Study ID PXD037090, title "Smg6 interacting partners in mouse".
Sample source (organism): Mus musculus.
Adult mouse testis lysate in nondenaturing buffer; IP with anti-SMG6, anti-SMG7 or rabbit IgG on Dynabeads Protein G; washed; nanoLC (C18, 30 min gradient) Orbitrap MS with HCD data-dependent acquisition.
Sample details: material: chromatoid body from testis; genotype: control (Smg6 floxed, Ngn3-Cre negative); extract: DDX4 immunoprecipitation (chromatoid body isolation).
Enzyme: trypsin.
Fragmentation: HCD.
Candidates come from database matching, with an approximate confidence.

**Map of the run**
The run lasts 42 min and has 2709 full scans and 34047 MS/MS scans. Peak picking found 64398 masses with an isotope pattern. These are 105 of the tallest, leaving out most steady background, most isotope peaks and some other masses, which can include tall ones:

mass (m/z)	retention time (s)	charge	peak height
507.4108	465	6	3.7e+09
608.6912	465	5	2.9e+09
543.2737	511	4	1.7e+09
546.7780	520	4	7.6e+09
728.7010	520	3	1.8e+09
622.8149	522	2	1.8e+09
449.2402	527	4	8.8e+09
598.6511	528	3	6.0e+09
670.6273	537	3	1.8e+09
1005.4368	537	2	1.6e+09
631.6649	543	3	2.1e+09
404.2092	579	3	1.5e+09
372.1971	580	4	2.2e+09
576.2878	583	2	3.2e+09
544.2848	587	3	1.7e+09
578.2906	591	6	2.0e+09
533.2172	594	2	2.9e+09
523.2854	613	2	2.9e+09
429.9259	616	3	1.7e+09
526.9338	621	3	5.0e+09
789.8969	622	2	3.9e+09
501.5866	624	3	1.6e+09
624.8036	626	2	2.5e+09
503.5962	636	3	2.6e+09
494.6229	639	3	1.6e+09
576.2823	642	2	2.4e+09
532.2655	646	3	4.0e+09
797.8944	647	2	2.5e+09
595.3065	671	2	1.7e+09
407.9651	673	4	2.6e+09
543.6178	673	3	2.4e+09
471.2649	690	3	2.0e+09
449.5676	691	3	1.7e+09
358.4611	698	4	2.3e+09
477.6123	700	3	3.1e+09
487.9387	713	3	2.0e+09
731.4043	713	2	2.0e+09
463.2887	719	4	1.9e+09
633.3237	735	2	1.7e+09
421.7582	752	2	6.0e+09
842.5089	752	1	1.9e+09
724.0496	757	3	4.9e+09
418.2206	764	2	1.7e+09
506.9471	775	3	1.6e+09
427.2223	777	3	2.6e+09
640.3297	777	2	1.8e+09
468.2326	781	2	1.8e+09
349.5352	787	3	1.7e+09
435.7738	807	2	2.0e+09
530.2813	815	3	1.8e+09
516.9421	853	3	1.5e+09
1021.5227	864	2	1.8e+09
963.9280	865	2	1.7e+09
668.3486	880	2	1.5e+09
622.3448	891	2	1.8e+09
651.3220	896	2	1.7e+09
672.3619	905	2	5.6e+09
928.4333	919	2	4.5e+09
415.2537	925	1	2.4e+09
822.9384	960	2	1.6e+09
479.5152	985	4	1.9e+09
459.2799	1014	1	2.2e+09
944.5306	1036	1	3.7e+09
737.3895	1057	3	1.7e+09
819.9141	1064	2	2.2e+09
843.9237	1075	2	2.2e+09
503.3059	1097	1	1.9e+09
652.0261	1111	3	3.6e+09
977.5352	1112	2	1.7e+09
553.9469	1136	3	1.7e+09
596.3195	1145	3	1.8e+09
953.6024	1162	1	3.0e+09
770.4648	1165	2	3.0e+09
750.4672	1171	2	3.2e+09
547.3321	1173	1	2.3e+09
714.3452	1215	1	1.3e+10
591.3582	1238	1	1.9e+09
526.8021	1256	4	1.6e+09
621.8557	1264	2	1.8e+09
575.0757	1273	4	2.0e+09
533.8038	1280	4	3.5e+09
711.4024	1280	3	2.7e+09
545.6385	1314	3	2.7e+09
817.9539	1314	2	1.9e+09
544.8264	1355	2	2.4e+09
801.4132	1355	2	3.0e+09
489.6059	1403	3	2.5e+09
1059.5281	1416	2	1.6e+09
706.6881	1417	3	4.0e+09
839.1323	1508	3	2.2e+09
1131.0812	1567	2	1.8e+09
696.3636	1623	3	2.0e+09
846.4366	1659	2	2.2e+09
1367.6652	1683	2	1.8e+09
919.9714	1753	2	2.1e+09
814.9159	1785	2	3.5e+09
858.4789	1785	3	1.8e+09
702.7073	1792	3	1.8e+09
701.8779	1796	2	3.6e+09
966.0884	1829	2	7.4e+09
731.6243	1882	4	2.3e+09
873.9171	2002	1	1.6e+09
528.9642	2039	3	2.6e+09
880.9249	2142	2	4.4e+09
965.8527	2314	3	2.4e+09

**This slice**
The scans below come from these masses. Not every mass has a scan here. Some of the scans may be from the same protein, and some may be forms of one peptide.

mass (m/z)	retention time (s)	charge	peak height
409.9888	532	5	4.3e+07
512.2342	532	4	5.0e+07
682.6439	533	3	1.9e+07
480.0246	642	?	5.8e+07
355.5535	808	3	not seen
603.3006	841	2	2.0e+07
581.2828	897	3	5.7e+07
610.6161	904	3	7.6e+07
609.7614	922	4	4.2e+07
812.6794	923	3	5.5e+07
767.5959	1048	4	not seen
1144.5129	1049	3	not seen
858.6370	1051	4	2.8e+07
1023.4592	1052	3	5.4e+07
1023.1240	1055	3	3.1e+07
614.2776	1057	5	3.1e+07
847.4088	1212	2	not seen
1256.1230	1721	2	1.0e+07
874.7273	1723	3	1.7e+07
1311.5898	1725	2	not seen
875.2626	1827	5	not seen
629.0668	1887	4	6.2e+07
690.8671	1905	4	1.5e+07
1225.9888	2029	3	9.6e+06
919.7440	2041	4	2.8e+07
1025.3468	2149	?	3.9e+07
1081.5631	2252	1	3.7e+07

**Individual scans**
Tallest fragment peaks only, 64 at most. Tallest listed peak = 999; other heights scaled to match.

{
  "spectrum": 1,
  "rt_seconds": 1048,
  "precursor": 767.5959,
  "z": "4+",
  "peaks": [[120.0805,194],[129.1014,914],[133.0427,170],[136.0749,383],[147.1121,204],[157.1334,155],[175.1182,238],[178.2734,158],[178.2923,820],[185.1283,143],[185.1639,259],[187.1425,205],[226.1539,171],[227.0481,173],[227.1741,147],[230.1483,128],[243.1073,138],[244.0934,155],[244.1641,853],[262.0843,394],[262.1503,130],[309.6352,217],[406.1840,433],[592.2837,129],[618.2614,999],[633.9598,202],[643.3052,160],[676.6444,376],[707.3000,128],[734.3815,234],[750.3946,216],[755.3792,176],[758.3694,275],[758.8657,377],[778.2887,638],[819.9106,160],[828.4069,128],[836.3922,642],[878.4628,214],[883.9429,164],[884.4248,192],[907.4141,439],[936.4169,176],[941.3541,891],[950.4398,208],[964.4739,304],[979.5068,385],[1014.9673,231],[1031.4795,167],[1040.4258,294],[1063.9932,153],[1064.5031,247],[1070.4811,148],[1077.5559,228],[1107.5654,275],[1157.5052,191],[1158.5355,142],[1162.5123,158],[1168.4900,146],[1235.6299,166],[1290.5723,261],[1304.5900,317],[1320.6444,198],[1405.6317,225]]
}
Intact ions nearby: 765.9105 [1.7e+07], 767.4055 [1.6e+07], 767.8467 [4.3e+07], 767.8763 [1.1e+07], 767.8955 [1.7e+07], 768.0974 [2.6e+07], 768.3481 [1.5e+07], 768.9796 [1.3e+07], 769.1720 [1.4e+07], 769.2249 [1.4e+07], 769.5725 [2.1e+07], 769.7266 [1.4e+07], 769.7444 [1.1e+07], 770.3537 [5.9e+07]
Labelled peaks:
m/z 618.2614: y5
m/z 941.3541: y7
m/z 778.2887: y6
m/z 406.1840: y3
m/z 262.0843: b2
m/z 136.0749: Y immonium
m/z 676.6444: b17^3+
m/z 1040.4258: y8
m/z 1064.5031: b18^2+ isotope
m/z 175.1182: y1
m/z 309.6352: y5^2+
m/z 950.4398: b16^2+
m/z 633.9598: b16^3+
m/z 120.0805: F immonium
m/z 133.0427: C(cam) immonium
m/z 1063.9932: b18^2+
m/z 1168.4900: y9
m/z 828.4069: b14^2+
Possible sequences: {"TC[+57.0215]SVNLANKHFVFHDEQVYC[+57.0215]PDC[+57.0215]AR": 0.90}
Source protein: Four and a half LIM domains 4 (Fhl4, Q8CDC8)
Likely co-fragmented peptide: KTFSYAGFEMQPK (2+, m/z 767.37): y1 147.1121, b2 230.1483, y2 244.1641, y7 836.3922, b9 1031.4795, b10 1162.5123, b11 1290.5723, y11 1304.5900, y12 1405.6317

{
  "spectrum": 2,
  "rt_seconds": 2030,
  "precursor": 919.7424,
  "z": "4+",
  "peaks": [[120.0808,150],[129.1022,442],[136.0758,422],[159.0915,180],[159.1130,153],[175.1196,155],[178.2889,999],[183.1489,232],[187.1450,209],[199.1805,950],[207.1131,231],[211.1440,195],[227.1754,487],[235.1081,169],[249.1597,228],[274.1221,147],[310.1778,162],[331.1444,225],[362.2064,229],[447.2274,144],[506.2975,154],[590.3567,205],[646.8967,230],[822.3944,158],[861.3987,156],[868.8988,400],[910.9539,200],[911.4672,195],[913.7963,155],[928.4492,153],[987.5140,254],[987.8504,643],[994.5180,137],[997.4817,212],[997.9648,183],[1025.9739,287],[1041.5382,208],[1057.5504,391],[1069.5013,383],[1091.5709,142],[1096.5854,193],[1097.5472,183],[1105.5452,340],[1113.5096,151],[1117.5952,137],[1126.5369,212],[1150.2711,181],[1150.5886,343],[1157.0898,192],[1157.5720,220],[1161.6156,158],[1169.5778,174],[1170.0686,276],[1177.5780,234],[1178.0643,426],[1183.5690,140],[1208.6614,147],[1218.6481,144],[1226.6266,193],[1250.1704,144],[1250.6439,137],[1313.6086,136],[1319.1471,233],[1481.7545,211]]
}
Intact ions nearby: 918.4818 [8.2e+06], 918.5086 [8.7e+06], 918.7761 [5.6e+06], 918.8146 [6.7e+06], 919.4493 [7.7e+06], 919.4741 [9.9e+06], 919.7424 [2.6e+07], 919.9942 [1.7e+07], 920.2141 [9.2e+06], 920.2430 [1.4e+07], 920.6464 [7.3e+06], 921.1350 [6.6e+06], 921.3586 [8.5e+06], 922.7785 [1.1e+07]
Labelled peaks:
m/z 199.1805: a2
m/z 987.8504: y25^3+ isotope
m/z 227.1754: b2
m/z 129.1022: y1-H2O
m/z 136.0758: Y immonium
m/z 1057.5504: y27^3+
m/z 1105.5452: y19^2+
m/z 987.5140: y25^3+
m/z 1319.1471: y22^2+
m/z 1041.5382: y8
m/z 911.4672: y15-H2O^2+
m/z 1150.2711: y29^3+
m/z 159.0915: W immonium
m/z 1169.5778: y20^2+
m/z 310.1778: y2
m/z 506.2975: y4
m/z 928.4492: y7
m/z 120.0808: F immonium
Possible sequences: {"ILYDPLPIIWLKPGESASFLHQDIYVC[+57.0215]PVYK via the M+1 peak": 0.90}
Source protein: Dynein axonemal heavy chain 3 (Dnah3, Q8BW94)

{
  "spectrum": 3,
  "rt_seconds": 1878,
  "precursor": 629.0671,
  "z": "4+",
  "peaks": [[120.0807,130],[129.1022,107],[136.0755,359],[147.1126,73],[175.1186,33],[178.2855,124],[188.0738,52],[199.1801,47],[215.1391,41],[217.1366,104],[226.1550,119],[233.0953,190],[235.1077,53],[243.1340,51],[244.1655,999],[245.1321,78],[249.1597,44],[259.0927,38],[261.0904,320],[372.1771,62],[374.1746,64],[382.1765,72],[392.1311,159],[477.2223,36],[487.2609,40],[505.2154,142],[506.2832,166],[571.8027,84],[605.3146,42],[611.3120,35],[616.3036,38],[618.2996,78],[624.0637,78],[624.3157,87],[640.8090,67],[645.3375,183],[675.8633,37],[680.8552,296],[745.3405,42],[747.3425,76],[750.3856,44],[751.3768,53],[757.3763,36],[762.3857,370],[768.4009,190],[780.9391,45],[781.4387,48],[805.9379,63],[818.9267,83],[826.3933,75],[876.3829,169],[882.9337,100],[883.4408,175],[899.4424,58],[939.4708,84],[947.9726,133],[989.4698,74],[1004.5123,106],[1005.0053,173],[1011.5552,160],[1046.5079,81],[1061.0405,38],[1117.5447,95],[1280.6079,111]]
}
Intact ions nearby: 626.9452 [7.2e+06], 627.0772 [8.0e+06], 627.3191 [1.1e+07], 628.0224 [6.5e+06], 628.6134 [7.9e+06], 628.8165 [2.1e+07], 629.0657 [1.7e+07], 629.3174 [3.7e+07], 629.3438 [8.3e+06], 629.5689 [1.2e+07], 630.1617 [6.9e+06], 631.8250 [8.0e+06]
Labelled peaks:
m/z 244.1655: y2
m/z 762.3857: y13^2+
m/z 136.0755: Y immonium
m/z 261.0904: b2
m/z 680.8552: y12^2+
m/z 233.0953: a2
m/z 645.3375: y11^2+
m/z 1005.0053: y17^2+ isotope
m/z 876.3829: b7
m/z 506.2832: y9^2+
m/z 1011.5552: y9
m/z 392.1311: b3
m/z 505.2154: b4
m/z 947.9726: y16^2+
m/z 120.0807: F immonium
m/z 226.1550: y2-H2O
m/z 129.1022: y1-H2O
m/z 1004.5123: y17^2+
m/z 217.1366: internal ML-CO
m/z 624.3157: parent-H2O^4+
m/z 571.8027: y10^2+
m/z 818.9267: y14^2+
m/z 618.2996: b5
m/z 245.1321: internal ML
m/z 747.3425: b6
m/z 989.4698: b8
m/z 147.1126: y1
m/z 382.1765: internal YAF
m/z 374.1746: internal EML
m/z 372.1771: internal IEE
m/z 899.4424: b15^2+
m/z 235.1077: internal YA
m/z 243.1340: internal IE
m/z 215.1391: internal IE-CO
m/z 487.2609: internal EMLI
m/z 259.0927: internal EE
m/z 477.2223: a4
Possible sequences: {"MEMLIEELYAFMPAKNNKDPK via the M+1 peak": 0.90}
Source protein: Protein chibby homolog 2 (Cby2, Q32MG2)

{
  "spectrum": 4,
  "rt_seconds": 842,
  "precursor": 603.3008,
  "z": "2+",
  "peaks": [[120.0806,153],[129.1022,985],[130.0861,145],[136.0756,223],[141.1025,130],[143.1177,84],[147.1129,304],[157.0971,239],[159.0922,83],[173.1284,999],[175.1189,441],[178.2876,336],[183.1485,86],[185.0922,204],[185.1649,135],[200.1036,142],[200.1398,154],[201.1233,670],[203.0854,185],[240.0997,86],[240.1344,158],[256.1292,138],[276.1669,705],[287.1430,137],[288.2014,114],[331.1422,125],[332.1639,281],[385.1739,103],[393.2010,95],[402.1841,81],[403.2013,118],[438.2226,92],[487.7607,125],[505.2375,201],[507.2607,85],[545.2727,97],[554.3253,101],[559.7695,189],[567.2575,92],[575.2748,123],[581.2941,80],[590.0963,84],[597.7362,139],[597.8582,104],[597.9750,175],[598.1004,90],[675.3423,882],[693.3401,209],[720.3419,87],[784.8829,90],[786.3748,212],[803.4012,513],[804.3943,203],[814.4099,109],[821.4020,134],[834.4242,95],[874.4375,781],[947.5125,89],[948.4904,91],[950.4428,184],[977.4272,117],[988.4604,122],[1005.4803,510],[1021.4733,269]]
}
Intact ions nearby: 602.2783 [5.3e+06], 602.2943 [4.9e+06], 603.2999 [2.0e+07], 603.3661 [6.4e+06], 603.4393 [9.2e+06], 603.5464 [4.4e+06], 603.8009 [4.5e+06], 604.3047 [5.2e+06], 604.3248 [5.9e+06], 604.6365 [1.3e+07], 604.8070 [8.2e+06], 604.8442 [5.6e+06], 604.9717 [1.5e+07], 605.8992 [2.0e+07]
Labelled peaks:
m/z 173.1284: a2
m/z 675.3423: y6
m/z 874.4375: y8
m/z 276.1669: y2
m/z 201.1233: b2
m/z 803.4012: y7
m/z 1005.4803: y9
m/z 175.1189: y1
m/z 332.1639: b3
m/z 786.3748: y7-NH3
m/z 505.2375: y4
m/z 203.0854: internal MA
m/z 200.1036: internal AQ
m/z 331.1422: internal MAQ
m/z 988.4604: y9-NH3
m/z 403.2013: b4
m/z 393.2010: y7-H2O^2+
m/z 402.1841: internal MAQA
Possible sequences: {"SLMAQAVNDTR": 0.99}
Source protein: Dynein axonemal heavy chain 3 (Dnah3, Q8BW94)

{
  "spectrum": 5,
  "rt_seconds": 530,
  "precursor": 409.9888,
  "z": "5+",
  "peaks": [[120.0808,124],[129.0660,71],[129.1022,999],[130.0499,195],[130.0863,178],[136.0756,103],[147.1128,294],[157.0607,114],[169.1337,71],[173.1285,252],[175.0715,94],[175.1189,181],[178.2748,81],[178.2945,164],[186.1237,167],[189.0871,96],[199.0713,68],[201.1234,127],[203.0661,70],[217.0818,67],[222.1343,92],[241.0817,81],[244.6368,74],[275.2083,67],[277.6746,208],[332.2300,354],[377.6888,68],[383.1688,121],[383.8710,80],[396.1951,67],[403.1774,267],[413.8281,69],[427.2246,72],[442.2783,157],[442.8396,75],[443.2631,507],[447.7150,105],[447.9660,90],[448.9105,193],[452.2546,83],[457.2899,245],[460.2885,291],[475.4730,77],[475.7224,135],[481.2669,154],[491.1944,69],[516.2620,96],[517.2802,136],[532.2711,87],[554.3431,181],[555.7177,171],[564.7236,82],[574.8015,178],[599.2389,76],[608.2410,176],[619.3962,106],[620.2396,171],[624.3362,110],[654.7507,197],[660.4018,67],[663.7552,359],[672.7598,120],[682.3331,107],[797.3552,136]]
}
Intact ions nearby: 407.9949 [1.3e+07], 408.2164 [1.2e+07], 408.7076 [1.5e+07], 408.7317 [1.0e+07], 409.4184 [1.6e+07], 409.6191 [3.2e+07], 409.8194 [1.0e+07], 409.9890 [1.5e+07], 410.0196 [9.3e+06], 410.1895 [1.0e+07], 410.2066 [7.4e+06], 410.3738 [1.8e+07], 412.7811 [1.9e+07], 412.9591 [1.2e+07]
Labelled peaks:
m/z 129.1022: y1-H2O
m/z 443.2631: y4-NH3
m/z 332.2300: y3
m/z 147.1128: y1
m/z 460.2885: y4
m/z 130.0499: b1
m/z 130.0863: y1-NH3
m/z 555.7177: b8-H2O^2+
m/z 620.2396: b9-H2O^2+
m/z 442.2783: y4-H2O
m/z 120.0808: F immonium
m/z 222.1343: y4-NH3^2+
m/z 564.7236: b8^2+
m/z 241.0817: b2-H2O
m/z 660.4018: y6
m/z 275.2083: y2
Possible sequences: {"[+42.0106]-SEFKC[+57.0215]HHC[+57.0215]EESLQGKK": 0.90}
Source protein: Four and a half LIM domains 4 (Fhl4, Q8CDC8)

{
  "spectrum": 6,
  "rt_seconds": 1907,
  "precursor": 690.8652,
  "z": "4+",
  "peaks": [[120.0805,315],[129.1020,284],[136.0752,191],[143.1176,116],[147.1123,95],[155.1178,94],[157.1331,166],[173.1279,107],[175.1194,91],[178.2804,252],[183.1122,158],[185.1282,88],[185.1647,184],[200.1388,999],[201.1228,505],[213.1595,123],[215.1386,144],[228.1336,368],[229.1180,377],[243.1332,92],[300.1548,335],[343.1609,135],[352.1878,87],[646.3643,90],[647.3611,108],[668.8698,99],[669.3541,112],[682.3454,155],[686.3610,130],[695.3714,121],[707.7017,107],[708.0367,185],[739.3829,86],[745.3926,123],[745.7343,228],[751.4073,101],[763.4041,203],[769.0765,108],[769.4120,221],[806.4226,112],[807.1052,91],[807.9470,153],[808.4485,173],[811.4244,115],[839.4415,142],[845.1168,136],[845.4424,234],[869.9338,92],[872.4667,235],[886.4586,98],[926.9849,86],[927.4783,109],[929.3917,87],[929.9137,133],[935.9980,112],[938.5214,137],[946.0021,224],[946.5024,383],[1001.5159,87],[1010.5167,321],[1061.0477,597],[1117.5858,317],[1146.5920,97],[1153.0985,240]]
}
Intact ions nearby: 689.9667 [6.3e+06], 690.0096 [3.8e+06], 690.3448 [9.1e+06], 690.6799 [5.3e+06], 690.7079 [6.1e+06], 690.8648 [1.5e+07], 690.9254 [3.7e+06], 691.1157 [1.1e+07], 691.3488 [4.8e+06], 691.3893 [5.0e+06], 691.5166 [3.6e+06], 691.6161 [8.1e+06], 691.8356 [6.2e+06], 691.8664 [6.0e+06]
Labelled peaks:
m/z 200.1388: a2
m/z 1061.0477: y17^2+
m/z 201.1228: internal LD-CO
m/z 946.5024: y15^2+ isotope
m/z 229.1180: internal LD
m/z 228.1336: b2
m/z 300.1548: internal DLA
m/z 1010.5167: y16^2+
m/z 1117.5858: y18^2+
m/z 120.0805: F immonium
m/z 129.1020: y1-H2O
m/z 1153.0985: y19^2+
m/z 872.4667: b15^2+
m/z 946.0021: y15^2+
m/z 769.4120: y19^3+ isotope
m/z 708.0367: y17^3+ isotope
m/z 808.4485: b14^2+ isotope
m/z 157.1331: internal LA-CO
m/z 807.9470: b14^2+
m/z 215.1386: internal LT
m/z 845.1168: y21^3+
m/z 343.1609: b3
m/z 686.3610: parent-H2O^4+
m/z 745.3926: y18^3+
m/z 769.0765: y19^3+
m/z 707.7017: y17^3+
m/z 751.4073: y12^2+
m/z 1146.5920: y9
m/z 147.1123: y1
m/z 243.1332: internal EL
m/z 646.3643: y5
m/z 185.1282: internal LA
m/z 1001.5159: b17^2+
Possible sequences: {"NLDLALTEFELINKEEELLEKEK": 0.90}
Source protein: Dynein axonemal heavy chain 3 (Dnah3, Q8BW94)

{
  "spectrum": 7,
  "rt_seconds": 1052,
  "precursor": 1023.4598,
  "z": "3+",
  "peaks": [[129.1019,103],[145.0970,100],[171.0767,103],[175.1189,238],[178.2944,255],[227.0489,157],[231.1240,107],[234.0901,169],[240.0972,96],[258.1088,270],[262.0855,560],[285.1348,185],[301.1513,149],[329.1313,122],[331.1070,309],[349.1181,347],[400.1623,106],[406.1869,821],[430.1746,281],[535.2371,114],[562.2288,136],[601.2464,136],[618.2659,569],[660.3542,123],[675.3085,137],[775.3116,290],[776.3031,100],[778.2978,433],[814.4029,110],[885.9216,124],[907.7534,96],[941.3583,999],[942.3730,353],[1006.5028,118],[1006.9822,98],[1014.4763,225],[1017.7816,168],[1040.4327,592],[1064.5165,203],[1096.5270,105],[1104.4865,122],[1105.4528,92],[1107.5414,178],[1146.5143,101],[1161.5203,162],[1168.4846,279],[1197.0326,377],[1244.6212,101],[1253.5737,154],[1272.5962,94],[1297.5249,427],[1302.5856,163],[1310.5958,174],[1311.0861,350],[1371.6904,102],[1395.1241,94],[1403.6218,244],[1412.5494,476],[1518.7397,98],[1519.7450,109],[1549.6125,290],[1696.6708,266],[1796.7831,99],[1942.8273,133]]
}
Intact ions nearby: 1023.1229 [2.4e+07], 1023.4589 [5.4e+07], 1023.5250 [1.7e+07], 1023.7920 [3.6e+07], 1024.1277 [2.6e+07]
Labelled peaks:
m/z 941.3583: y7
m/z 406.1869: y3
m/z 1040.4327: y8
m/z 618.2659: y5
m/z 262.0855: b2
m/z 1412.5494: y11
m/z 778.2978: y6
m/z 1297.5249: y10
m/z 1197.0326: y19^2+
m/z 1311.0861: y21^2+ isotope
m/z 349.1181: b3
m/z 331.1070: b3-H2O
m/z 1549.6125: y12
m/z 775.3116: y12^2+
m/z 430.1746: b4-H2O
m/z 1168.4846: y9
m/z 258.1088: internal EQ
m/z 1696.6708: y13
m/z 175.1189: y1
m/z 1014.4763: b17^2+
m/z 285.1348: internal HF
m/z 1107.5414: b10-H2O
m/z 1310.5958: y21^2+
m/z 234.0901: a2
m/z 1161.5203: y18^2+
m/z 1253.5737: y20^2+
m/z 301.1513: internal SVN
m/z 675.3085: b6
m/z 562.2288: b5
m/z 601.2464: y5-NH3
m/z 1942.8273: y15
m/z 885.9216: b15^2+
m/z 1104.4865: y17^2+
m/z 1519.7450: b13 isotope
m/z 400.1623: internal FHD
m/z 1371.6904: b12
m/z 1518.7397: b13
m/z 240.0972: internal EQ-H2O
m/z 1395.1241: y23-NH3^2+
Possible sequences: {"TC[+57.0215]SVNLANKHFVFHDEQVYC[+57.0215]PDC[+57.0215]AR via the M+1 peak": 0.99}
Source protein: Four and a half LIM domains 4 (Fhl4, Q8CDC8)

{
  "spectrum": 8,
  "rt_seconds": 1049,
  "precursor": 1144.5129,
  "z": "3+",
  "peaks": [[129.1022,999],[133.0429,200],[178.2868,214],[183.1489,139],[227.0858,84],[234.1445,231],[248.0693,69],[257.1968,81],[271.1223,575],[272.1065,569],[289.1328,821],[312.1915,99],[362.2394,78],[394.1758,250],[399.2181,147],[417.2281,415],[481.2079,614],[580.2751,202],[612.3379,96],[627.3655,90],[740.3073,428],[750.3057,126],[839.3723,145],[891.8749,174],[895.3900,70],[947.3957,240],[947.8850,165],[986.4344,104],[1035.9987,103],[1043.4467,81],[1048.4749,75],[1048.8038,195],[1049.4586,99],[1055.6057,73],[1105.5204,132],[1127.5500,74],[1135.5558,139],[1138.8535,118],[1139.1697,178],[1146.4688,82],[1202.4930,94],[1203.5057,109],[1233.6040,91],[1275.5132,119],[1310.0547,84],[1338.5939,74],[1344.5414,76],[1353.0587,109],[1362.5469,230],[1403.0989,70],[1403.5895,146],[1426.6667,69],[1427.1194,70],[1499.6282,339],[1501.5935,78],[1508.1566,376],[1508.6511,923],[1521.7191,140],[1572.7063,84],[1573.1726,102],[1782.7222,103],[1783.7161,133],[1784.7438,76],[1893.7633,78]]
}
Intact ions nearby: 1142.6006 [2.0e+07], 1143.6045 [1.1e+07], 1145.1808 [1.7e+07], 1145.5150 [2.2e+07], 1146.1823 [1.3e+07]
Labelled peaks:
m/z 129.1022: y1-H2O
m/z 1508.6511: y26^2+ isotope
m/z 289.1328: b2
m/z 481.2079: y4
m/z 271.1223: b2-H2O
m/z 272.1065: b2-NH3
m/z 740.3073: y6
m/z 417.2281: b3
m/z 1508.1566: y26^2+
m/z 394.1758: y3
m/z 947.3957: y15-NH3^2+
m/z 234.1445: y2
m/z 1362.5469: y11
m/z 580.2751: y5
m/z 133.0429: a1
m/z 1048.8038: y27^3+ isotope
m/z 891.8749: y14^2+
m/z 399.2181: b3-H2O
m/z 1403.5895: y24^2+ isotope
m/z 839.3723: y7
m/z 1783.7161: y14 isotope
m/z 750.3057: y12^2+
m/z 1275.5132: y10
m/z 986.4344: y8
m/z 1782.7222: y14
m/z 312.1915: internal PIT
m/z 1202.4930: y19^2+
m/z 627.3655: b5
m/z 1146.4688: y9
m/z 257.1968: internal KK
m/z 1893.7633: y15-NH3
m/z 1344.5414: y11-H2O
m/z 1048.4749: y27^3+
m/z 1403.0989: y24^2+
m/z 248.0693: internal SC[+57.0215]
Possible sequences: {"C[+57.0215]KKPITSGGVSYQDQPWHSEC[+57.0215]FVC[+57.0215]VSC[+57.0215]SK": 0.99}
Source protein: Four and a half LIM domains 4 (Fhl4, Q8CDC8)

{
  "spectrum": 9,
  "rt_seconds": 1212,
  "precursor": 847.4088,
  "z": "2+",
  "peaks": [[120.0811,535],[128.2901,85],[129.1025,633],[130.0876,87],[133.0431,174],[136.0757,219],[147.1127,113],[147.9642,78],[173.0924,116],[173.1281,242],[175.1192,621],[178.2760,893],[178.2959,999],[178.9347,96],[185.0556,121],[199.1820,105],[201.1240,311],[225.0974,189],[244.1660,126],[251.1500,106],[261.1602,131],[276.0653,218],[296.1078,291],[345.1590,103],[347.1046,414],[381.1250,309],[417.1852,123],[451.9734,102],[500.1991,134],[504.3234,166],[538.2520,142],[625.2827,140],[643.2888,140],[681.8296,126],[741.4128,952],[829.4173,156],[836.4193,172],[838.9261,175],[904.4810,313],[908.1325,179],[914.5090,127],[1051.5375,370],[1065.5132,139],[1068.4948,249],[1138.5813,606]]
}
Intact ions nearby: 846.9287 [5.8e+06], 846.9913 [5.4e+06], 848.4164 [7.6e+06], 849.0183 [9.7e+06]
Labelled peaks:
m/z 741.4128: y6
m/z 175.1192: y1
m/z 1138.5813: y9
m/z 120.0811: F immonium
m/z 1051.5375: y8
m/z 904.4810: y7
m/z 201.1240: b2
m/z 173.1281: a2
m/z 136.0757: Y immonium
m/z 225.0974: internal SH
m/z 538.2520: b5-H2O
m/z 625.2827: b6-H2O
m/z 643.2888: b6
m/z 681.8296: y11^2+
m/z 417.1852: y3-NH3
Possible sequences: {"TVMSHSFYPPLMQR": 0.99}
Source protein: Dynein axonemal heavy chain 3 (Dnah3, Q8BW94)

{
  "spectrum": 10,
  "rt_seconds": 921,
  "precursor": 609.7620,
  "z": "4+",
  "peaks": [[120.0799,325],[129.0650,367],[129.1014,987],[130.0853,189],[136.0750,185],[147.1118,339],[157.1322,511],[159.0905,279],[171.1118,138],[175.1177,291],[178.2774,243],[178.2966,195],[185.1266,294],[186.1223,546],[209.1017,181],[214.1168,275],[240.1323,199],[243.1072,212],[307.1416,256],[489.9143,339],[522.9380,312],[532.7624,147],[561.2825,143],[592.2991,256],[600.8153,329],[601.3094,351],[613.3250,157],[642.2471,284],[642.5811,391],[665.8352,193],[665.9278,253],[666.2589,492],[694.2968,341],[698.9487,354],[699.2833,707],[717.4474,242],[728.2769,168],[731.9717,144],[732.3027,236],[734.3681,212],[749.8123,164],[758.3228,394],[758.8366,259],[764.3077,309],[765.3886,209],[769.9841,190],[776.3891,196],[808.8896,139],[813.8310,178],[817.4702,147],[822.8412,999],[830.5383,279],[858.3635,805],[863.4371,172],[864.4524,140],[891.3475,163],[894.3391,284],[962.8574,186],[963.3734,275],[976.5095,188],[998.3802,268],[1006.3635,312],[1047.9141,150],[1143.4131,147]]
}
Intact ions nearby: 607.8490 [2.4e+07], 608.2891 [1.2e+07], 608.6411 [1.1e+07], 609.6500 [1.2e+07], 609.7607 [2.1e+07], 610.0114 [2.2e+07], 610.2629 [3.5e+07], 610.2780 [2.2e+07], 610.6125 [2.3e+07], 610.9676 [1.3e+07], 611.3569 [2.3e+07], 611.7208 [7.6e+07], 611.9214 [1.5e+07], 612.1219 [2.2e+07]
Labelled peaks:
m/z 129.1014: y1-H2O
m/z 699.2833: y16^3+ isotope
m/z 666.2589: y15^3+ isotope
m/z 642.5811: y14^3+ isotope
m/z 129.0650: b2
m/z 698.9487: y16^3+
m/z 147.1118: y1
m/z 120.0799: F immonium
m/z 1006.3635: y7
m/z 642.2471: y14^3+
m/z 894.3391: y13^2+
m/z 159.0905: W immonium
m/z 998.3802: y15^2+
m/z 307.1416: y2
m/z 665.9278: y15^3+
m/z 732.3027: y17^3+ isotope
m/z 243.1072: b3
m/z 769.9841: y18^3+
m/z 130.0853: y1-NH3
m/z 962.8574: y14^2+
m/z 136.0750: Y immonium
m/z 728.2769: y5
m/z 891.3475: y6
m/z 1047.9141: y16^2+
m/z 1143.4131: y8
m/z 731.9717: y17^3+
Possible sequences: {"GANVVAHEQNSWHDYC[+57.0215]FNC[+57.0215]K": 0.99}
Source protein: Four and a half LIM domains 4 (Fhl4, Q8CDC8)

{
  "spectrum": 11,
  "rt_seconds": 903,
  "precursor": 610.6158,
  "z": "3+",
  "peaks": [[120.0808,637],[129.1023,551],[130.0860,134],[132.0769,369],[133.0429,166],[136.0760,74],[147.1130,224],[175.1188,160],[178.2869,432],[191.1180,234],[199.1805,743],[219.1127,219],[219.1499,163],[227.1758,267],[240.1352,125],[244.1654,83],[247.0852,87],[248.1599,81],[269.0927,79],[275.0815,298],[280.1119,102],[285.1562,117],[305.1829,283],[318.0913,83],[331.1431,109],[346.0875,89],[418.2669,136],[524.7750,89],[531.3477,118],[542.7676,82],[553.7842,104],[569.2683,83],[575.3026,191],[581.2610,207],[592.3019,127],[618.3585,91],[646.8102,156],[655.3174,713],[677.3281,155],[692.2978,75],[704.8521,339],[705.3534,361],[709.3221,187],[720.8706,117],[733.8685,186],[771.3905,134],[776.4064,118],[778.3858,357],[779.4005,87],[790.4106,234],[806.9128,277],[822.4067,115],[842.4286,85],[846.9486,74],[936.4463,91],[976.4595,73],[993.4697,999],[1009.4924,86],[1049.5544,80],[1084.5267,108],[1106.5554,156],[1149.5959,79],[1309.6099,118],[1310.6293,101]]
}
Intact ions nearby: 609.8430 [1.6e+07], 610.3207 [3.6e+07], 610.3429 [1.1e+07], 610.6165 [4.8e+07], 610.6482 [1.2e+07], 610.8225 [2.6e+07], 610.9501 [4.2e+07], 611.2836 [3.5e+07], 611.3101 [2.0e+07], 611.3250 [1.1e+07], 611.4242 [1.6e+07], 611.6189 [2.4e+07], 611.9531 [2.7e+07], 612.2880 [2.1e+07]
Labelled peaks:
m/z 655.3174: y11^2+
m/z 120.0808: F immonium
m/z 129.1023: y1-H2O
m/z 705.3534: y12^2+ isotope
m/z 778.3858: y13^2+
m/z 704.8521: y12^2+
m/z 275.0815: b2
m/z 305.1829: y3
m/z 147.1130: y1
m/z 575.3026: y10^2+
m/z 133.0429: C(cam) immonium
m/z 646.8102: y11-NH3^2+
m/z 418.2669: y4
m/z 130.0860: y1-NH3
m/z 531.3477: y5
m/z 524.7750: y9^2+
m/z 247.0852: a2
m/z 248.1599: y2
m/z 1149.5959: y10
Possible sequences: {"NC[+57.0215]FVC[+57.0215]TNC[+57.0215]KDIIGTK": 0.99}
Source protein: Four and a half LIM domains 4 (Fhl4, Q8CDC8)

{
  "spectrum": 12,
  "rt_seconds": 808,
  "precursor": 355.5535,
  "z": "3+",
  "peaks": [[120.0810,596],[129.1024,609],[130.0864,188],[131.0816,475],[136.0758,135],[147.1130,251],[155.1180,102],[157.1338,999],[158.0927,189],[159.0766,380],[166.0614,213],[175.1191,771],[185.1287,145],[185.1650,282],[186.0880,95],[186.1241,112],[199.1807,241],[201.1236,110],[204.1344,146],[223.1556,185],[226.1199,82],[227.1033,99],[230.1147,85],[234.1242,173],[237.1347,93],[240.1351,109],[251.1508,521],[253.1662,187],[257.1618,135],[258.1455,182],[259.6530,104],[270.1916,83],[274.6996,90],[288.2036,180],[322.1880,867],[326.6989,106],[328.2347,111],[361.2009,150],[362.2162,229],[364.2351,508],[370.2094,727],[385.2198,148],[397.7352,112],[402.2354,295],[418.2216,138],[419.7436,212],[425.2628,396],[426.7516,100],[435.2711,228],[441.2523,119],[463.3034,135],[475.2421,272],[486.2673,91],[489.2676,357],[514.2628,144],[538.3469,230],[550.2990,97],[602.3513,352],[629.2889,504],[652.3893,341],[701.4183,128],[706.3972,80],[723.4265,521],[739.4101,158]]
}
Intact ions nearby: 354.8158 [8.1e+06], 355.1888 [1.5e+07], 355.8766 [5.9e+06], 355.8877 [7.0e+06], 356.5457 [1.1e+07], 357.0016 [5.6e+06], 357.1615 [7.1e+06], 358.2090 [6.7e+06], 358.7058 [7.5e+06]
Labelled peaks:
m/z 370.2094: y7^2+
m/z 129.1024: y1-H2O
m/z 489.2676: y5
m/z 602.3513: y6
m/z 402.2354: y4
m/z 185.1650: a2
m/z 147.1130: y1
m/z 130.0864: y1-NH3
m/z 739.4101: y7
m/z 361.2009: y7-H2O^2+
m/z 204.1344: y2
m/z 463.3034: b4
m/z 186.1241: y2-H2O
m/z 426.7516: y8^2+
Possible sequences: {"VLIHLSPTGK": 0.99}
Source protein: Dynein axonemal heavy chain 3 (Dnah3, Q8BW94)
Likely co-fragmented peptide: LRDEDLFR (3+, m/z 355.19): y1 175.1191, b2 270.1916, y2 322.1880, b3 385.2198, y3 435.2711, b4 514.2628, y4 550.2990, b5 629.2889

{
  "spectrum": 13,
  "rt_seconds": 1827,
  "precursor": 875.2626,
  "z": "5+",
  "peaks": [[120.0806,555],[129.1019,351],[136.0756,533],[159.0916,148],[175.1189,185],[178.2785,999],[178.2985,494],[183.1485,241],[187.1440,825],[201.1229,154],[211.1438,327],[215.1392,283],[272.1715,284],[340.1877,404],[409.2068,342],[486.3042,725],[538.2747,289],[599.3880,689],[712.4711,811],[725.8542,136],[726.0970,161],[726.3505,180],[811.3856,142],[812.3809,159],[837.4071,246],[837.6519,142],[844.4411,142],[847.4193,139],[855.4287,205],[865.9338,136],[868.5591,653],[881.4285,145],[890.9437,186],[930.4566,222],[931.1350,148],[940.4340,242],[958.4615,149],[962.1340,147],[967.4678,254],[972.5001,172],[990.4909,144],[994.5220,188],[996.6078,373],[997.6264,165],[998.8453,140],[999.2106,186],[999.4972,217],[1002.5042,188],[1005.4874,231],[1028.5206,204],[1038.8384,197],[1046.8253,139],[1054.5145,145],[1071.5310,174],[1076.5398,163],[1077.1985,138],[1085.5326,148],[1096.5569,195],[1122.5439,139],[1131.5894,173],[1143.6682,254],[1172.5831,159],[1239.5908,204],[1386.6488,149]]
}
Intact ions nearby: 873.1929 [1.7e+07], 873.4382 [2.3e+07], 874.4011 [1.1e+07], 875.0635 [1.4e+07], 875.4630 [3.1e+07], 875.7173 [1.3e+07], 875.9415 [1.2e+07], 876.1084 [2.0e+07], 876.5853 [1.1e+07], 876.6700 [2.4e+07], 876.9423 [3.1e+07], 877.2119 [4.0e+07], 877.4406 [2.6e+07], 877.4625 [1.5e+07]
Labelled peaks:
m/z 187.1440: a2
m/z 712.4711: y6
m/z 486.3042: y4
m/z 599.3880: y5
m/z 868.5591: y8
m/z 120.0806: F immonium
m/z 996.6078: y9
m/z 272.1715: y2
m/z 215.1392: b2
m/z 1028.5206: b19^2+
m/z 1038.8384: b28^3+
m/z 175.1189: y1
m/z 1076.5398: b29^3+
m/z 998.8453: y26^3+
Possible sequences: {"TLPITAHPEVFGLHENADITKDNQETNQLFQGVLLTLPR via the M+2 peak": 0.75, "TLPITAHPEVFGLHENADITKDNQETN[+0.9840]QLFQGVLLTLPR via the M+1 peak": 0.05, "TLPITAHPEVFGLHENADITKDN[+0.9840]QETNQLFQGVLLTLPR via the M+1 peak": 0.05, "another sequence or form": 0.15}
Source protein: Dynein axonemal heavy chain 3 (Dnah3, Q8BW94)

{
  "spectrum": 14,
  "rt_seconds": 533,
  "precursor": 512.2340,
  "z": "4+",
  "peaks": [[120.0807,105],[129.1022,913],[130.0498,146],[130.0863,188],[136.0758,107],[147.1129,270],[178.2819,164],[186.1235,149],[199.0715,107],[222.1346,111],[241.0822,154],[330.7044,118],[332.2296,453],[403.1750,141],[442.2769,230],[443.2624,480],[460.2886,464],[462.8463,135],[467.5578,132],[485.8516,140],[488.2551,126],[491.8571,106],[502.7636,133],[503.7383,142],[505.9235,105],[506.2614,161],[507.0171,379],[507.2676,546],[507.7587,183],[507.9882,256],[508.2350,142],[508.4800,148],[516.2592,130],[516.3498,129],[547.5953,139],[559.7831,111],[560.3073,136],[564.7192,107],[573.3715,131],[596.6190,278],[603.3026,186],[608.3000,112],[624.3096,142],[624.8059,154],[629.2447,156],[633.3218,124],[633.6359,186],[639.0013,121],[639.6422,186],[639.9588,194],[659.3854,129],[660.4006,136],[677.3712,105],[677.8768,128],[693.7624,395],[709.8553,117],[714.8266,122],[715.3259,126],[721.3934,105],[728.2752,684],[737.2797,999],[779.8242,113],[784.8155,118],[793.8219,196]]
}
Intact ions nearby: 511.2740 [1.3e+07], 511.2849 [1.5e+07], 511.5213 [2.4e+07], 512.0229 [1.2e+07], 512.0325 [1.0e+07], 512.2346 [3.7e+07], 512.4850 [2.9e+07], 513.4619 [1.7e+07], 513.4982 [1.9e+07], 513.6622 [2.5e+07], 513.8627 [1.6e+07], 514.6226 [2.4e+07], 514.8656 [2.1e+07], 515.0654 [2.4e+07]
Same neutral mass as scan 5, at another charge and at about the same time. Shared peaks include that scan's b1, b8^2+, y1, y3, y4 and y6.
Labelled peaks:
m/z 737.2797: b11^2+
m/z 129.1022: y1-H2O
m/z 728.2752: b11-H2O^2+
m/z 443.2624: y4-NH3
m/z 460.2886: y4
m/z 332.2296: y3
m/z 693.7624: b10^2+
m/z 596.6190: y14^3+
m/z 147.1129: y1
m/z 442.2769: y4-H2O
m/z 793.8219: b12^2+
m/z 130.0863: y1-NH3
m/z 629.2447: b9^2+
m/z 241.0822: b2-H2O
m/z 186.1235: internal GK
m/z 130.0498: b1
m/z 547.5953: y13^3+
m/z 660.4006: y6
m/z 462.8463: b10^3+
m/z 573.3715: y5
m/z 784.8155: b12-H2O^2+
m/z 330.7044: y6^2+
m/z 608.3000: y10^2+
m/z 222.1346: y4-NH3^2+
m/z 564.7192: b8^2+
m/z 491.8571: b11^3+
m/z 120.0807: F immonium
Possible sequences: {"[+42.0106]-SEFKC[+57.0215]HHC[+57.0215]EESLQGKK": 0.99}
Source protein: Four and a half LIM domains 4 (Fhl4, Q8CDC8)

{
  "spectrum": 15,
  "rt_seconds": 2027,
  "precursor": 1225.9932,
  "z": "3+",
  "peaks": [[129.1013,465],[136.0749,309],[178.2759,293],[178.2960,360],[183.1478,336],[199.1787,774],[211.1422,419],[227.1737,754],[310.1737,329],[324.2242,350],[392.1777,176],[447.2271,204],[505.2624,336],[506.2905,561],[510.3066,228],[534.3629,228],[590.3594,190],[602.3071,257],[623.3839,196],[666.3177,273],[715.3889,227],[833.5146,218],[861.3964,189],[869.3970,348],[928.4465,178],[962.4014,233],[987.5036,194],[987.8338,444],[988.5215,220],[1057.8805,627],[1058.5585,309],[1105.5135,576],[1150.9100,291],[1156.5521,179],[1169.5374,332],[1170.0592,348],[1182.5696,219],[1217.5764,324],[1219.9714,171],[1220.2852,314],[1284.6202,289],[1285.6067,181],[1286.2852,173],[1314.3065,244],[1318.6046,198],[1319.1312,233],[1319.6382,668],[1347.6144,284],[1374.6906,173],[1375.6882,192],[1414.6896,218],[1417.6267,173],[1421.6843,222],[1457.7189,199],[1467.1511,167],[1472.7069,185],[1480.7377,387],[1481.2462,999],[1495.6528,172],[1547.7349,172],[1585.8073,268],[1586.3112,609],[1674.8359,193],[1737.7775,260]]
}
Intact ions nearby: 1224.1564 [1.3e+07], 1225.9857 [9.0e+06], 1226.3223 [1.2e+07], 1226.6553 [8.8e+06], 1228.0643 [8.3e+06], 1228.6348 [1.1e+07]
Labelled peaks:
m/z 1481.2462: y25^2+ isotope
m/z 199.1787: a2
m/z 227.1737: b2
m/z 1319.6382: y22^2+ isotope
m/z 1586.3112: y27^2+ isotope
m/z 1105.5135: y19^2+
m/z 506.2905: y4
m/z 129.1013: y1-H2O
m/z 1480.7377: y25^2+
m/z 324.2242: internal LPI
m/z 505.2624: b4
m/z 310.1737: y2
m/z 1217.5764: y21-NH3^2+
m/z 136.0749: Y immonium
m/z 1284.6202: y10
m/z 666.3177: y5
m/z 1585.8073: y27^2+
m/z 602.3071: b5
m/z 1319.1312: y22^2+
m/z 715.3889: b6
m/z 1421.6843: y11
m/z 988.5215: b18-H2O^2+
m/z 623.3839: internal PIIWL
m/z 1674.8359: b29-NH3^2+
m/z 1375.6882: y23^2+
m/z 1156.5521: y9
m/z 928.4465: y7
m/z 392.1777: internal LYD
m/z 1219.9714: parent-NH3^3+
Possible sequences: {"ILYDPLPIIWLKPGESASFLHQDIYVC[+57.0215]PVYK via the M+1 peak": 0.90}
Source protein: Dynein axonemal heavy chain 3 (Dnah3, Q8BW94)

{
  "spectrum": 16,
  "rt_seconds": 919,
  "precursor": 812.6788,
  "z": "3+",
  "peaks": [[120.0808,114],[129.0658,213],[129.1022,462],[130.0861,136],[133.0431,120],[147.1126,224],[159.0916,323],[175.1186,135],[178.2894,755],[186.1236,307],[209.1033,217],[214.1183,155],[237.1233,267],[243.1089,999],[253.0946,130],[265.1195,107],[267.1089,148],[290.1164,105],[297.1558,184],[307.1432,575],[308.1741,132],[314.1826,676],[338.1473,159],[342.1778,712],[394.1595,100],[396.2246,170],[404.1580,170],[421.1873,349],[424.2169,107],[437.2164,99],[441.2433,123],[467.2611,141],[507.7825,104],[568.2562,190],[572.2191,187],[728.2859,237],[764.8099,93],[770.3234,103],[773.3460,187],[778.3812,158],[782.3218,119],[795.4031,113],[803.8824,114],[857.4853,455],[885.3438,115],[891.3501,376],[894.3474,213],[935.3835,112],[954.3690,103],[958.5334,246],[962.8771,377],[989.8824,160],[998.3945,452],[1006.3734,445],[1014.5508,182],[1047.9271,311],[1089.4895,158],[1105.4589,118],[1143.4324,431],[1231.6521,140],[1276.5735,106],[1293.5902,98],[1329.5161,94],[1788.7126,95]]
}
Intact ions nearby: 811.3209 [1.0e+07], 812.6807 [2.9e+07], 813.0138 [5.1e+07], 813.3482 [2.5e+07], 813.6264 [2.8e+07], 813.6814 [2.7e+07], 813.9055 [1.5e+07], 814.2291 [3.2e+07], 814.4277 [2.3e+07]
Same neutral mass as scan 10, in a different charge state and at about the same time. Recurring here: scan 10's y5, y6, y7, y8, y13^2+, y14^2+, y15^2+ and y16^2+.
Labelled peaks:
m/z 243.1089: b3
m/z 342.1778: b4
m/z 314.1826: a4
m/z 307.1432: y2
m/z 129.1022: y1-H2O
m/z 998.3945: y15^2+
m/z 1006.3734: y7
m/z 1143.4324: y8
m/z 962.8771: y14^2+
m/z 891.3501: y6
m/z 421.1873: y3
m/z 159.0916: W immonium
m/z 1047.9271: y16^2+
m/z 186.1236: internal NV-CO
m/z 728.2859: y5
m/z 147.1126: y1
m/z 209.1033: internal AH
m/z 129.0658: b2
m/z 894.3474: y13^2+
m/z 568.2562: y4
m/z 572.2191: y8^2+
m/z 773.3460: b14^2+
m/z 404.1580: y3-NH3
m/z 989.8824: y15-NH3^2+
m/z 338.1473: internal AHE
m/z 778.3812: b8
m/z 214.1183: internal NV
m/z 267.1089: internal HE
m/z 130.0861: y1-NH3
m/z 308.1741: internal VAH
m/z 253.0946: internal HD
m/z 441.2433: b5
m/z 133.0431: C(cam) immonium
m/z 885.3438: y13-H2O^2+
m/z 120.0808: F immonium
m/z 424.2169: b5-NH3
m/z 1276.5735: b12-NH3
m/z 290.1164: y2-NH3
m/z 954.3690: y14-NH3^2+
m/z 437.2164: internal VAHE
m/z 1293.5902: b12
m/z 1329.5161: y9
Possible sequences: {"GANVVAHEQNSWHDYC[+57.0215]FNC[+57.0215]K": 0.99}
Source protein: Four and a half LIM domains 4 (Fhl4, Q8CDC8)

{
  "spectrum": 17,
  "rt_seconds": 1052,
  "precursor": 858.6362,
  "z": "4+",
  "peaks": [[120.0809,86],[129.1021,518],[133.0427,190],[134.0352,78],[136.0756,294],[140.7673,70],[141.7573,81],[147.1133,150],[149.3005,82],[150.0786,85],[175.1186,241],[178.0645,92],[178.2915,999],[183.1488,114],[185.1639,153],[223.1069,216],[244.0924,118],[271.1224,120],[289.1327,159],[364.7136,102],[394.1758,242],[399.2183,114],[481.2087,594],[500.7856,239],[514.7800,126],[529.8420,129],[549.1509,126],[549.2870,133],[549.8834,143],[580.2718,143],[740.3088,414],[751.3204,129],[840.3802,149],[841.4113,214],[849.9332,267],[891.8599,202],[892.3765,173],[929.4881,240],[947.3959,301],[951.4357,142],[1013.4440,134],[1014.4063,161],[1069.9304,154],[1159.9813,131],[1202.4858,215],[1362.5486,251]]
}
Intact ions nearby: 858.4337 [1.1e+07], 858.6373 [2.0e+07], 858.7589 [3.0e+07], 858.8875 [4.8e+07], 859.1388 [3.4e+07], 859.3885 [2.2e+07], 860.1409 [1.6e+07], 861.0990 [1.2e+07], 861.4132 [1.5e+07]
Same neutral mass as scan 8, in a different charge state and at about the same time. Shared peaks include scan 8's b2, y3, y4, y5, y6, y11, y14^2+ and y19^2+.
Labelled peaks:
m/z 481.2087: y4
m/z 129.1021: y1-H2O
m/z 740.3088: y6
m/z 947.3959: y15-NH3^2+
m/z 136.0756: Y immonium
m/z 1362.5486: y11
m/z 394.1758: y3
m/z 929.4881: b9
m/z 1202.4858: y19^2+
m/z 891.8599: y14^2+
m/z 133.0427: a1
m/z 289.1327: b2
m/z 147.1133: y1
m/z 580.2718: y5
m/z 951.4357: b24^3+
m/z 1013.4440: b26^3+
m/z 549.2870: b11-H2O^2+
m/z 514.7800: b10^2+
m/z 271.1224: b2-H2O
m/z 244.0924: internal QD
m/z 399.2183: b3-H2O
m/z 364.7136: b6^2+
m/z 120.0809: F immonium
Possible sequences: {"C[+57.0215]KKPITSGGVSYQDQPWHSEC[+57.0215]FVC[+57.0215]VSC[+57.0215]SK": 0.90}
Source protein: Four and a half LIM domains 4 (Fhl4, Q8CDC8)

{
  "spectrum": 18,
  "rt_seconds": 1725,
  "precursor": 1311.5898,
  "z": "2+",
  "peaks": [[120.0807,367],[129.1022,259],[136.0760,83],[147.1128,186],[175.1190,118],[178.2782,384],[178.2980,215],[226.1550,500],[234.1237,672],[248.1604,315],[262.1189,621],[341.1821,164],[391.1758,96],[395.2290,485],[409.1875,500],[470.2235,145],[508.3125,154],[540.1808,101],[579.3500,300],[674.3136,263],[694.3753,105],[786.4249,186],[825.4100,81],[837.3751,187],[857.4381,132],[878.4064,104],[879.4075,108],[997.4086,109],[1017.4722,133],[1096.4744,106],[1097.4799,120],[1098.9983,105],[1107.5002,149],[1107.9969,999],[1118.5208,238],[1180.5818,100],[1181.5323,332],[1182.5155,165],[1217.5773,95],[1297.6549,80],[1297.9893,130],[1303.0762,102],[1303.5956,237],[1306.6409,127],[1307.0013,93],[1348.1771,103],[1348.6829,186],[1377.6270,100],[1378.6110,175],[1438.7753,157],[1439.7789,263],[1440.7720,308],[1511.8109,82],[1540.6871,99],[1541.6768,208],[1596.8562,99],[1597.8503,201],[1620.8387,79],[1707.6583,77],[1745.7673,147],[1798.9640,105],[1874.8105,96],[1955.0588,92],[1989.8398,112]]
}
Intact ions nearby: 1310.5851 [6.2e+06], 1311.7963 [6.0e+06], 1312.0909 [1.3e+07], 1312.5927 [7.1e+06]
Labelled peaks:
m/z 234.1237: a2
m/z 262.1189: b2
m/z 409.1875: b3
m/z 395.2290: y3
m/z 120.0807: F immonium
m/z 248.1604: y2
m/z 579.3500: y5
m/z 674.3136: internal PKDEGF
m/z 129.1022: y1-H2O
m/z 1118.5208: y9
m/z 147.1128: y1
m/z 341.1821: internal PKD
m/z 508.3125: y4
m/z 1107.5002: y18^2+
m/z 470.2235: internal PKDE
m/z 1017.4722: y8
m/z 857.4381: y7
m/z 879.4075: b7 isotope
m/z 694.3753: y6
m/z 878.4064: b7
m/z 1303.0762: parent-NH3^2+
m/z 1377.6270: y11
m/z 1540.6871: y12
m/z 391.1758: b3-H2O
m/z 1217.5773: y10
m/z 136.0760: Y immonium
Possible sequences: {"NFFPKDEGFYC[+57.0215]VTC[+57.0215]YDALFTK": 0.99}
Source protein: Four and a half LIM domains 4 (Fhl4, Q8CDC8)

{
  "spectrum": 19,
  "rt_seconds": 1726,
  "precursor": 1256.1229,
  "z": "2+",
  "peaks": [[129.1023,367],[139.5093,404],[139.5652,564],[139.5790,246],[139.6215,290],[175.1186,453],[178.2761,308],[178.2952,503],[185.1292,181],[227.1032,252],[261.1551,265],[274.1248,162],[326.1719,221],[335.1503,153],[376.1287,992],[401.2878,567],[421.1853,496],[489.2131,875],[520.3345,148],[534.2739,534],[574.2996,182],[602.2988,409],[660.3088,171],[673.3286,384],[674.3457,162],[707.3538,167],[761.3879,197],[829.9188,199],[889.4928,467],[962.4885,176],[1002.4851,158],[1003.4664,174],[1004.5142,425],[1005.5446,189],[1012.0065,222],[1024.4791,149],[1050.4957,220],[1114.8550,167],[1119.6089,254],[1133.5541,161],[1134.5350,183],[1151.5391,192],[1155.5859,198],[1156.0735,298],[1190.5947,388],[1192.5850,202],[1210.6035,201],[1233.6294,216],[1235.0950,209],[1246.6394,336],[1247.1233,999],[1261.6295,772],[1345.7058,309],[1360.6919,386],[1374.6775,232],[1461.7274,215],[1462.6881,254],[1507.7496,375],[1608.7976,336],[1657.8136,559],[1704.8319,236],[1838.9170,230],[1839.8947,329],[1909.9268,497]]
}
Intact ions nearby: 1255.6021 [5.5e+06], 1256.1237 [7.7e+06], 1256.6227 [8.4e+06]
Labelled peaks:
m/z 1247.1233: parent-H2O^2+
m/z 376.1287: b3
m/z 489.2131: b4
m/z 1261.6295: y10
m/z 534.2739: y4
m/z 1909.9268: y16
m/z 421.1853: y3
m/z 889.4928: y7
m/z 1004.5142: y8
m/z 602.2988: b5
m/z 1190.5947: y9
m/z 1360.6919: y11
m/z 673.3286: b6
m/z 1507.7496: b13
m/z 129.1023: y1-H2O
m/z 1608.7976: y13
m/z 261.1551: y2
m/z 1838.9170: y15
m/z 1012.0065: y17^2+
m/z 761.3879: y6
m/z 1151.5391: b10
m/z 1134.5350: b10-NH3
m/z 574.2996: a5
m/z 185.1292: internal LA
Possible sequences: {"C[+57.0215]SQLLATETFVAWDKNILC[+57.0215]NK": 0.99}
Source protein: Four and a half LIM domains 4 (Fhl4, Q8CDC8)

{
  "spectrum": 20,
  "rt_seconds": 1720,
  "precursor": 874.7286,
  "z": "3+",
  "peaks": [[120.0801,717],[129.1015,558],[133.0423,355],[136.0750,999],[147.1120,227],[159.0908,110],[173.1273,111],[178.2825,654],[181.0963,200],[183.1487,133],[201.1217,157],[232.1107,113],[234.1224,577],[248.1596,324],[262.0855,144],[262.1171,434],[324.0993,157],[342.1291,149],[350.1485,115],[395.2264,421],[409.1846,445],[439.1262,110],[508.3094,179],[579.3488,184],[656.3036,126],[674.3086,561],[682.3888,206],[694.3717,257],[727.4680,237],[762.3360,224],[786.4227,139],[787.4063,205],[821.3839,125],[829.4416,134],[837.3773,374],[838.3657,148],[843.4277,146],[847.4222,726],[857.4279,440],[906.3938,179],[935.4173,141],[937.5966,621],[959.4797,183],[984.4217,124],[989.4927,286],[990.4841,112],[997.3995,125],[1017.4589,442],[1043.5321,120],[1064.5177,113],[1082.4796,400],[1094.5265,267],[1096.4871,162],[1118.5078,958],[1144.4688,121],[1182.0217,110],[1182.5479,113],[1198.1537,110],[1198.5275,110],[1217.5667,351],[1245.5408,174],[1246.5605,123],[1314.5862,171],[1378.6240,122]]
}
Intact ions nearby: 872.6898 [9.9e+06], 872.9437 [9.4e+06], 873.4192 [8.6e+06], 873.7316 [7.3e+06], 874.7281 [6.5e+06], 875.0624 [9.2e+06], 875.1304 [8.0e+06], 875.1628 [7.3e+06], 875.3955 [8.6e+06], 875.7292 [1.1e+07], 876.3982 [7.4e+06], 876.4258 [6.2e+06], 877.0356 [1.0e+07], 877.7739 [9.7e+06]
Same neutral mass as scan 18, at another charge and at about the same time. The peaks in common include scan 18's y3, y4, y5, y6, y7, y8, y9 and y10.
Labelled peaks:
m/z 136.0750: Y immonium
m/z 1118.5078: y9
m/z 120.0801: F immonium
m/z 234.1224: a2
m/z 674.3086: internal PKDEGF
m/z 129.1015: y1-H2O
m/z 409.1846: b3
m/z 1017.4589: y8
m/z 857.4279: y7
m/z 262.1171: b2
m/z 395.2264: y3
m/z 1082.4796: b9
m/z 133.0423: C(cam) immonium
m/z 1217.5667: y10
m/z 248.1596: y2
m/z 694.3717: y6
m/z 147.1120: y1
m/z 762.3360: y12-NH3^2+
m/z 579.3488: y5
m/z 508.3094: y4
m/z 1245.5408: b10
m/z 201.1217: internal VT
m/z 324.0993: internal YC[+57.0215]
m/z 262.0855: internal TC[+57.0215]
m/z 935.4173: b8
m/z 173.1273: internal VT-CO
m/z 439.1262: internal C[+57.0215]YD
Possible sequences: {"NFFPKDEGFYC[+57.0215]VTC[+57.0215]YDALFTK": 0.99}
Source protein: Four and a half LIM domains 4 (Fhl4, Q8CDC8)

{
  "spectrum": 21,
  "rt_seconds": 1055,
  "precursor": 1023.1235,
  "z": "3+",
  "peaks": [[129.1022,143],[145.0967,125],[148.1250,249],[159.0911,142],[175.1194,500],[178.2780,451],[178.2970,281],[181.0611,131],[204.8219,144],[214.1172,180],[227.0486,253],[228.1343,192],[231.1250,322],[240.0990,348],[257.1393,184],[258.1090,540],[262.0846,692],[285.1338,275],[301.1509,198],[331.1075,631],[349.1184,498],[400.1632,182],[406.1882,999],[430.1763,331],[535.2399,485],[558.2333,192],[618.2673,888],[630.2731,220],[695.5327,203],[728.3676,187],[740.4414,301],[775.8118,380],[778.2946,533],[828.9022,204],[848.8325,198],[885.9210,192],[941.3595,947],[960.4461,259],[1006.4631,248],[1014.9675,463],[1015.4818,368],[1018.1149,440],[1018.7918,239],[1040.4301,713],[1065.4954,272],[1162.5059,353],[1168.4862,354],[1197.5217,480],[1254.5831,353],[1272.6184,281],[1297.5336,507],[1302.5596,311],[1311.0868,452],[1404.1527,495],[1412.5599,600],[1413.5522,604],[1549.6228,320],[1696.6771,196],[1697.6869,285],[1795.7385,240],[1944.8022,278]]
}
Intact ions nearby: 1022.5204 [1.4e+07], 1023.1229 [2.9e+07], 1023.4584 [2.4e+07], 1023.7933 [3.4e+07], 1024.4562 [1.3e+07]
The same neutral mass as scan 1, in a different charge state and at about the same time. The peaks in common include that scan's b2, y1, y3, y5, y6, y7, y8 and y9.
Labelled peaks:
m/z 406.1882: y3
m/z 941.3595: y7
m/z 618.2673: y5
m/z 1040.4301: y8
m/z 262.0846: b2
m/z 331.1075: b3-H2O
m/z 1413.5522: y11 isotope
m/z 1412.5599: y11
m/z 258.1090: internal EQ
m/z 778.2946: y6
m/z 1297.5336: y10
m/z 175.1194: y1
m/z 349.1184: b3
m/z 1168.4862: y9
m/z 240.0990: internal EQ-H2O
m/z 430.1763: b4-H2O
m/z 1549.6228: y12
m/z 1697.6869: y13 isotope
m/z 1272.6184: b11
m/z 285.1338: internal HF
m/z 1795.7385: y14
m/z 301.1509: internal SVN
m/z 1696.6771: y13
m/z 228.1343: internal NL
m/z 885.9210: b15^2+
m/z 257.1393: internal HF-CO
m/z 400.1632: internal FHD
m/z 214.1172: internal VN
Possible sequences: {"TC[+57.0215]SVNLANKHFVFHDEQVYC[+57.0215]PDC[+57.0215]AR": 0.99}
Source protein: Four and a half LIM domains 4 (Fhl4, Q8CDC8)

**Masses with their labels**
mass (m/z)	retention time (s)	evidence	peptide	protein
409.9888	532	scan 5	[+42.0106]-SEFKC[+57.0215]HHC[+57.0215]EESLQGKK	Fhl4
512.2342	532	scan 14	[+42.0106]-SEFKC[+57.0215]HHC[+57.0215]EESLQGKK	Fhl4
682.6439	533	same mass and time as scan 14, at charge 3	[+42.0106]-SEFKC[+57.0215]HHC[+57.0215]EESLQGKK	Fhl4
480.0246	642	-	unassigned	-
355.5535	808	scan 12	VLIHLSPTGK	Dnah3
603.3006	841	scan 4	SLMAQAVNDTR	Dnah3
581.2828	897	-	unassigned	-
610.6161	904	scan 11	NC[+57.0215]FVC[+57.0215]TNC[+57.0215]KDIIGTK	Fhl4
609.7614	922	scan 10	GANVVAHEQNSWHDYC[+57.0215]FNC[+57.0215]K	Fhl4
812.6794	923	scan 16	GANVVAHEQNSWHDYC[+57.0215]FNC[+57.0215]K	Fhl4
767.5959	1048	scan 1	TC[+57.0215]SVNLANKHFVFHDEQVYC[+57.0215]PDC[+57.0215]AR	Fhl4
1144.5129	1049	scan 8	C[+57.0215]KKPITSGGVSYQDQPWHSEC[+57.0215]FVC[+57.0215]VSC[+57.0215]SK	Fhl4
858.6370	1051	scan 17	C[+57.0215]KKPITSGGVSYQDQPWHSEC[+57.0215]FVC[+57.0215]VSC[+57.0215]SK	Fhl4
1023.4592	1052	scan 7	TC[+57.0215]SVNLANKHFVFHDEQVYC[+57.0215]PDC[+57.0215]AR via the M+1 peak	Fhl4
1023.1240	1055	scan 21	TC[+57.0215]SVNLANKHFVFHDEQVYC[+57.0215]PDC[+57.0215]AR	Fhl4
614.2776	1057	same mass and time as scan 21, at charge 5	TC[+57.0215]SVNLANKHFVFHDEQVYC[+57.0215]PDC[+57.0215]AR	Fhl4
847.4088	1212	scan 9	TVMSHSFYPPLMQR	Dnah3
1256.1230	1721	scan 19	C[+57.0215]SQLLATETFVAWDKNILC[+57.0215]NK	Fhl4
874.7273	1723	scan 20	NFFPKDEGFYC[+57.0215]VTC[+57.0215]YDALFTK	Fhl4
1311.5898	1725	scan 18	NFFPKDEGFYC[+57.0215]VTC[+57.0215]YDALFTK	Fhl4
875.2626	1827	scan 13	TLPITAHPEVFGLHENADITKDNQETNQLFQGVLLTLPR via the M+2 peak (uncertain)	Dnah3
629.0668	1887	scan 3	MEMLIEELYAFMPAKNNKDPK via the M+1 peak	Cby2
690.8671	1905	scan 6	NLDLALTEFELINKEEELLEKEK	Dnah3
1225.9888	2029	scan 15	ILYDPLPIIWLKPGESASFLHQDIYVC[+57.0215]PVYK via the M+1 peak	Dnah3
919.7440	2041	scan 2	ILYDPLPIIWLKPGESASFLHQDIYVC[+57.0215]PVYK via the M+1 peak	Dnah3
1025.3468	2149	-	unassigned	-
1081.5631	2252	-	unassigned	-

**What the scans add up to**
- Scans 1, 5, 7, 8, 10, 11, 14, 16, 17, 18, 19, 20 and 21: 7 peptides of Four and a half LIM domains 4 (Fhl4, Q8CDC8). These scans cover residues 2-17, 70-90, 124-159, 164-192 and 233-277 of its 279 residues.
- Scans 2, 4, 6, 9, 12, 13 and 15: 6 peptides of Dynein axonemal heavy chain 3 (Dnah3, Q8BW94). These scans cover residues 46-59, 798-820, 1089-1099, 2310-2319, 3756-3794 and 4008-4038 of its 4083 residues.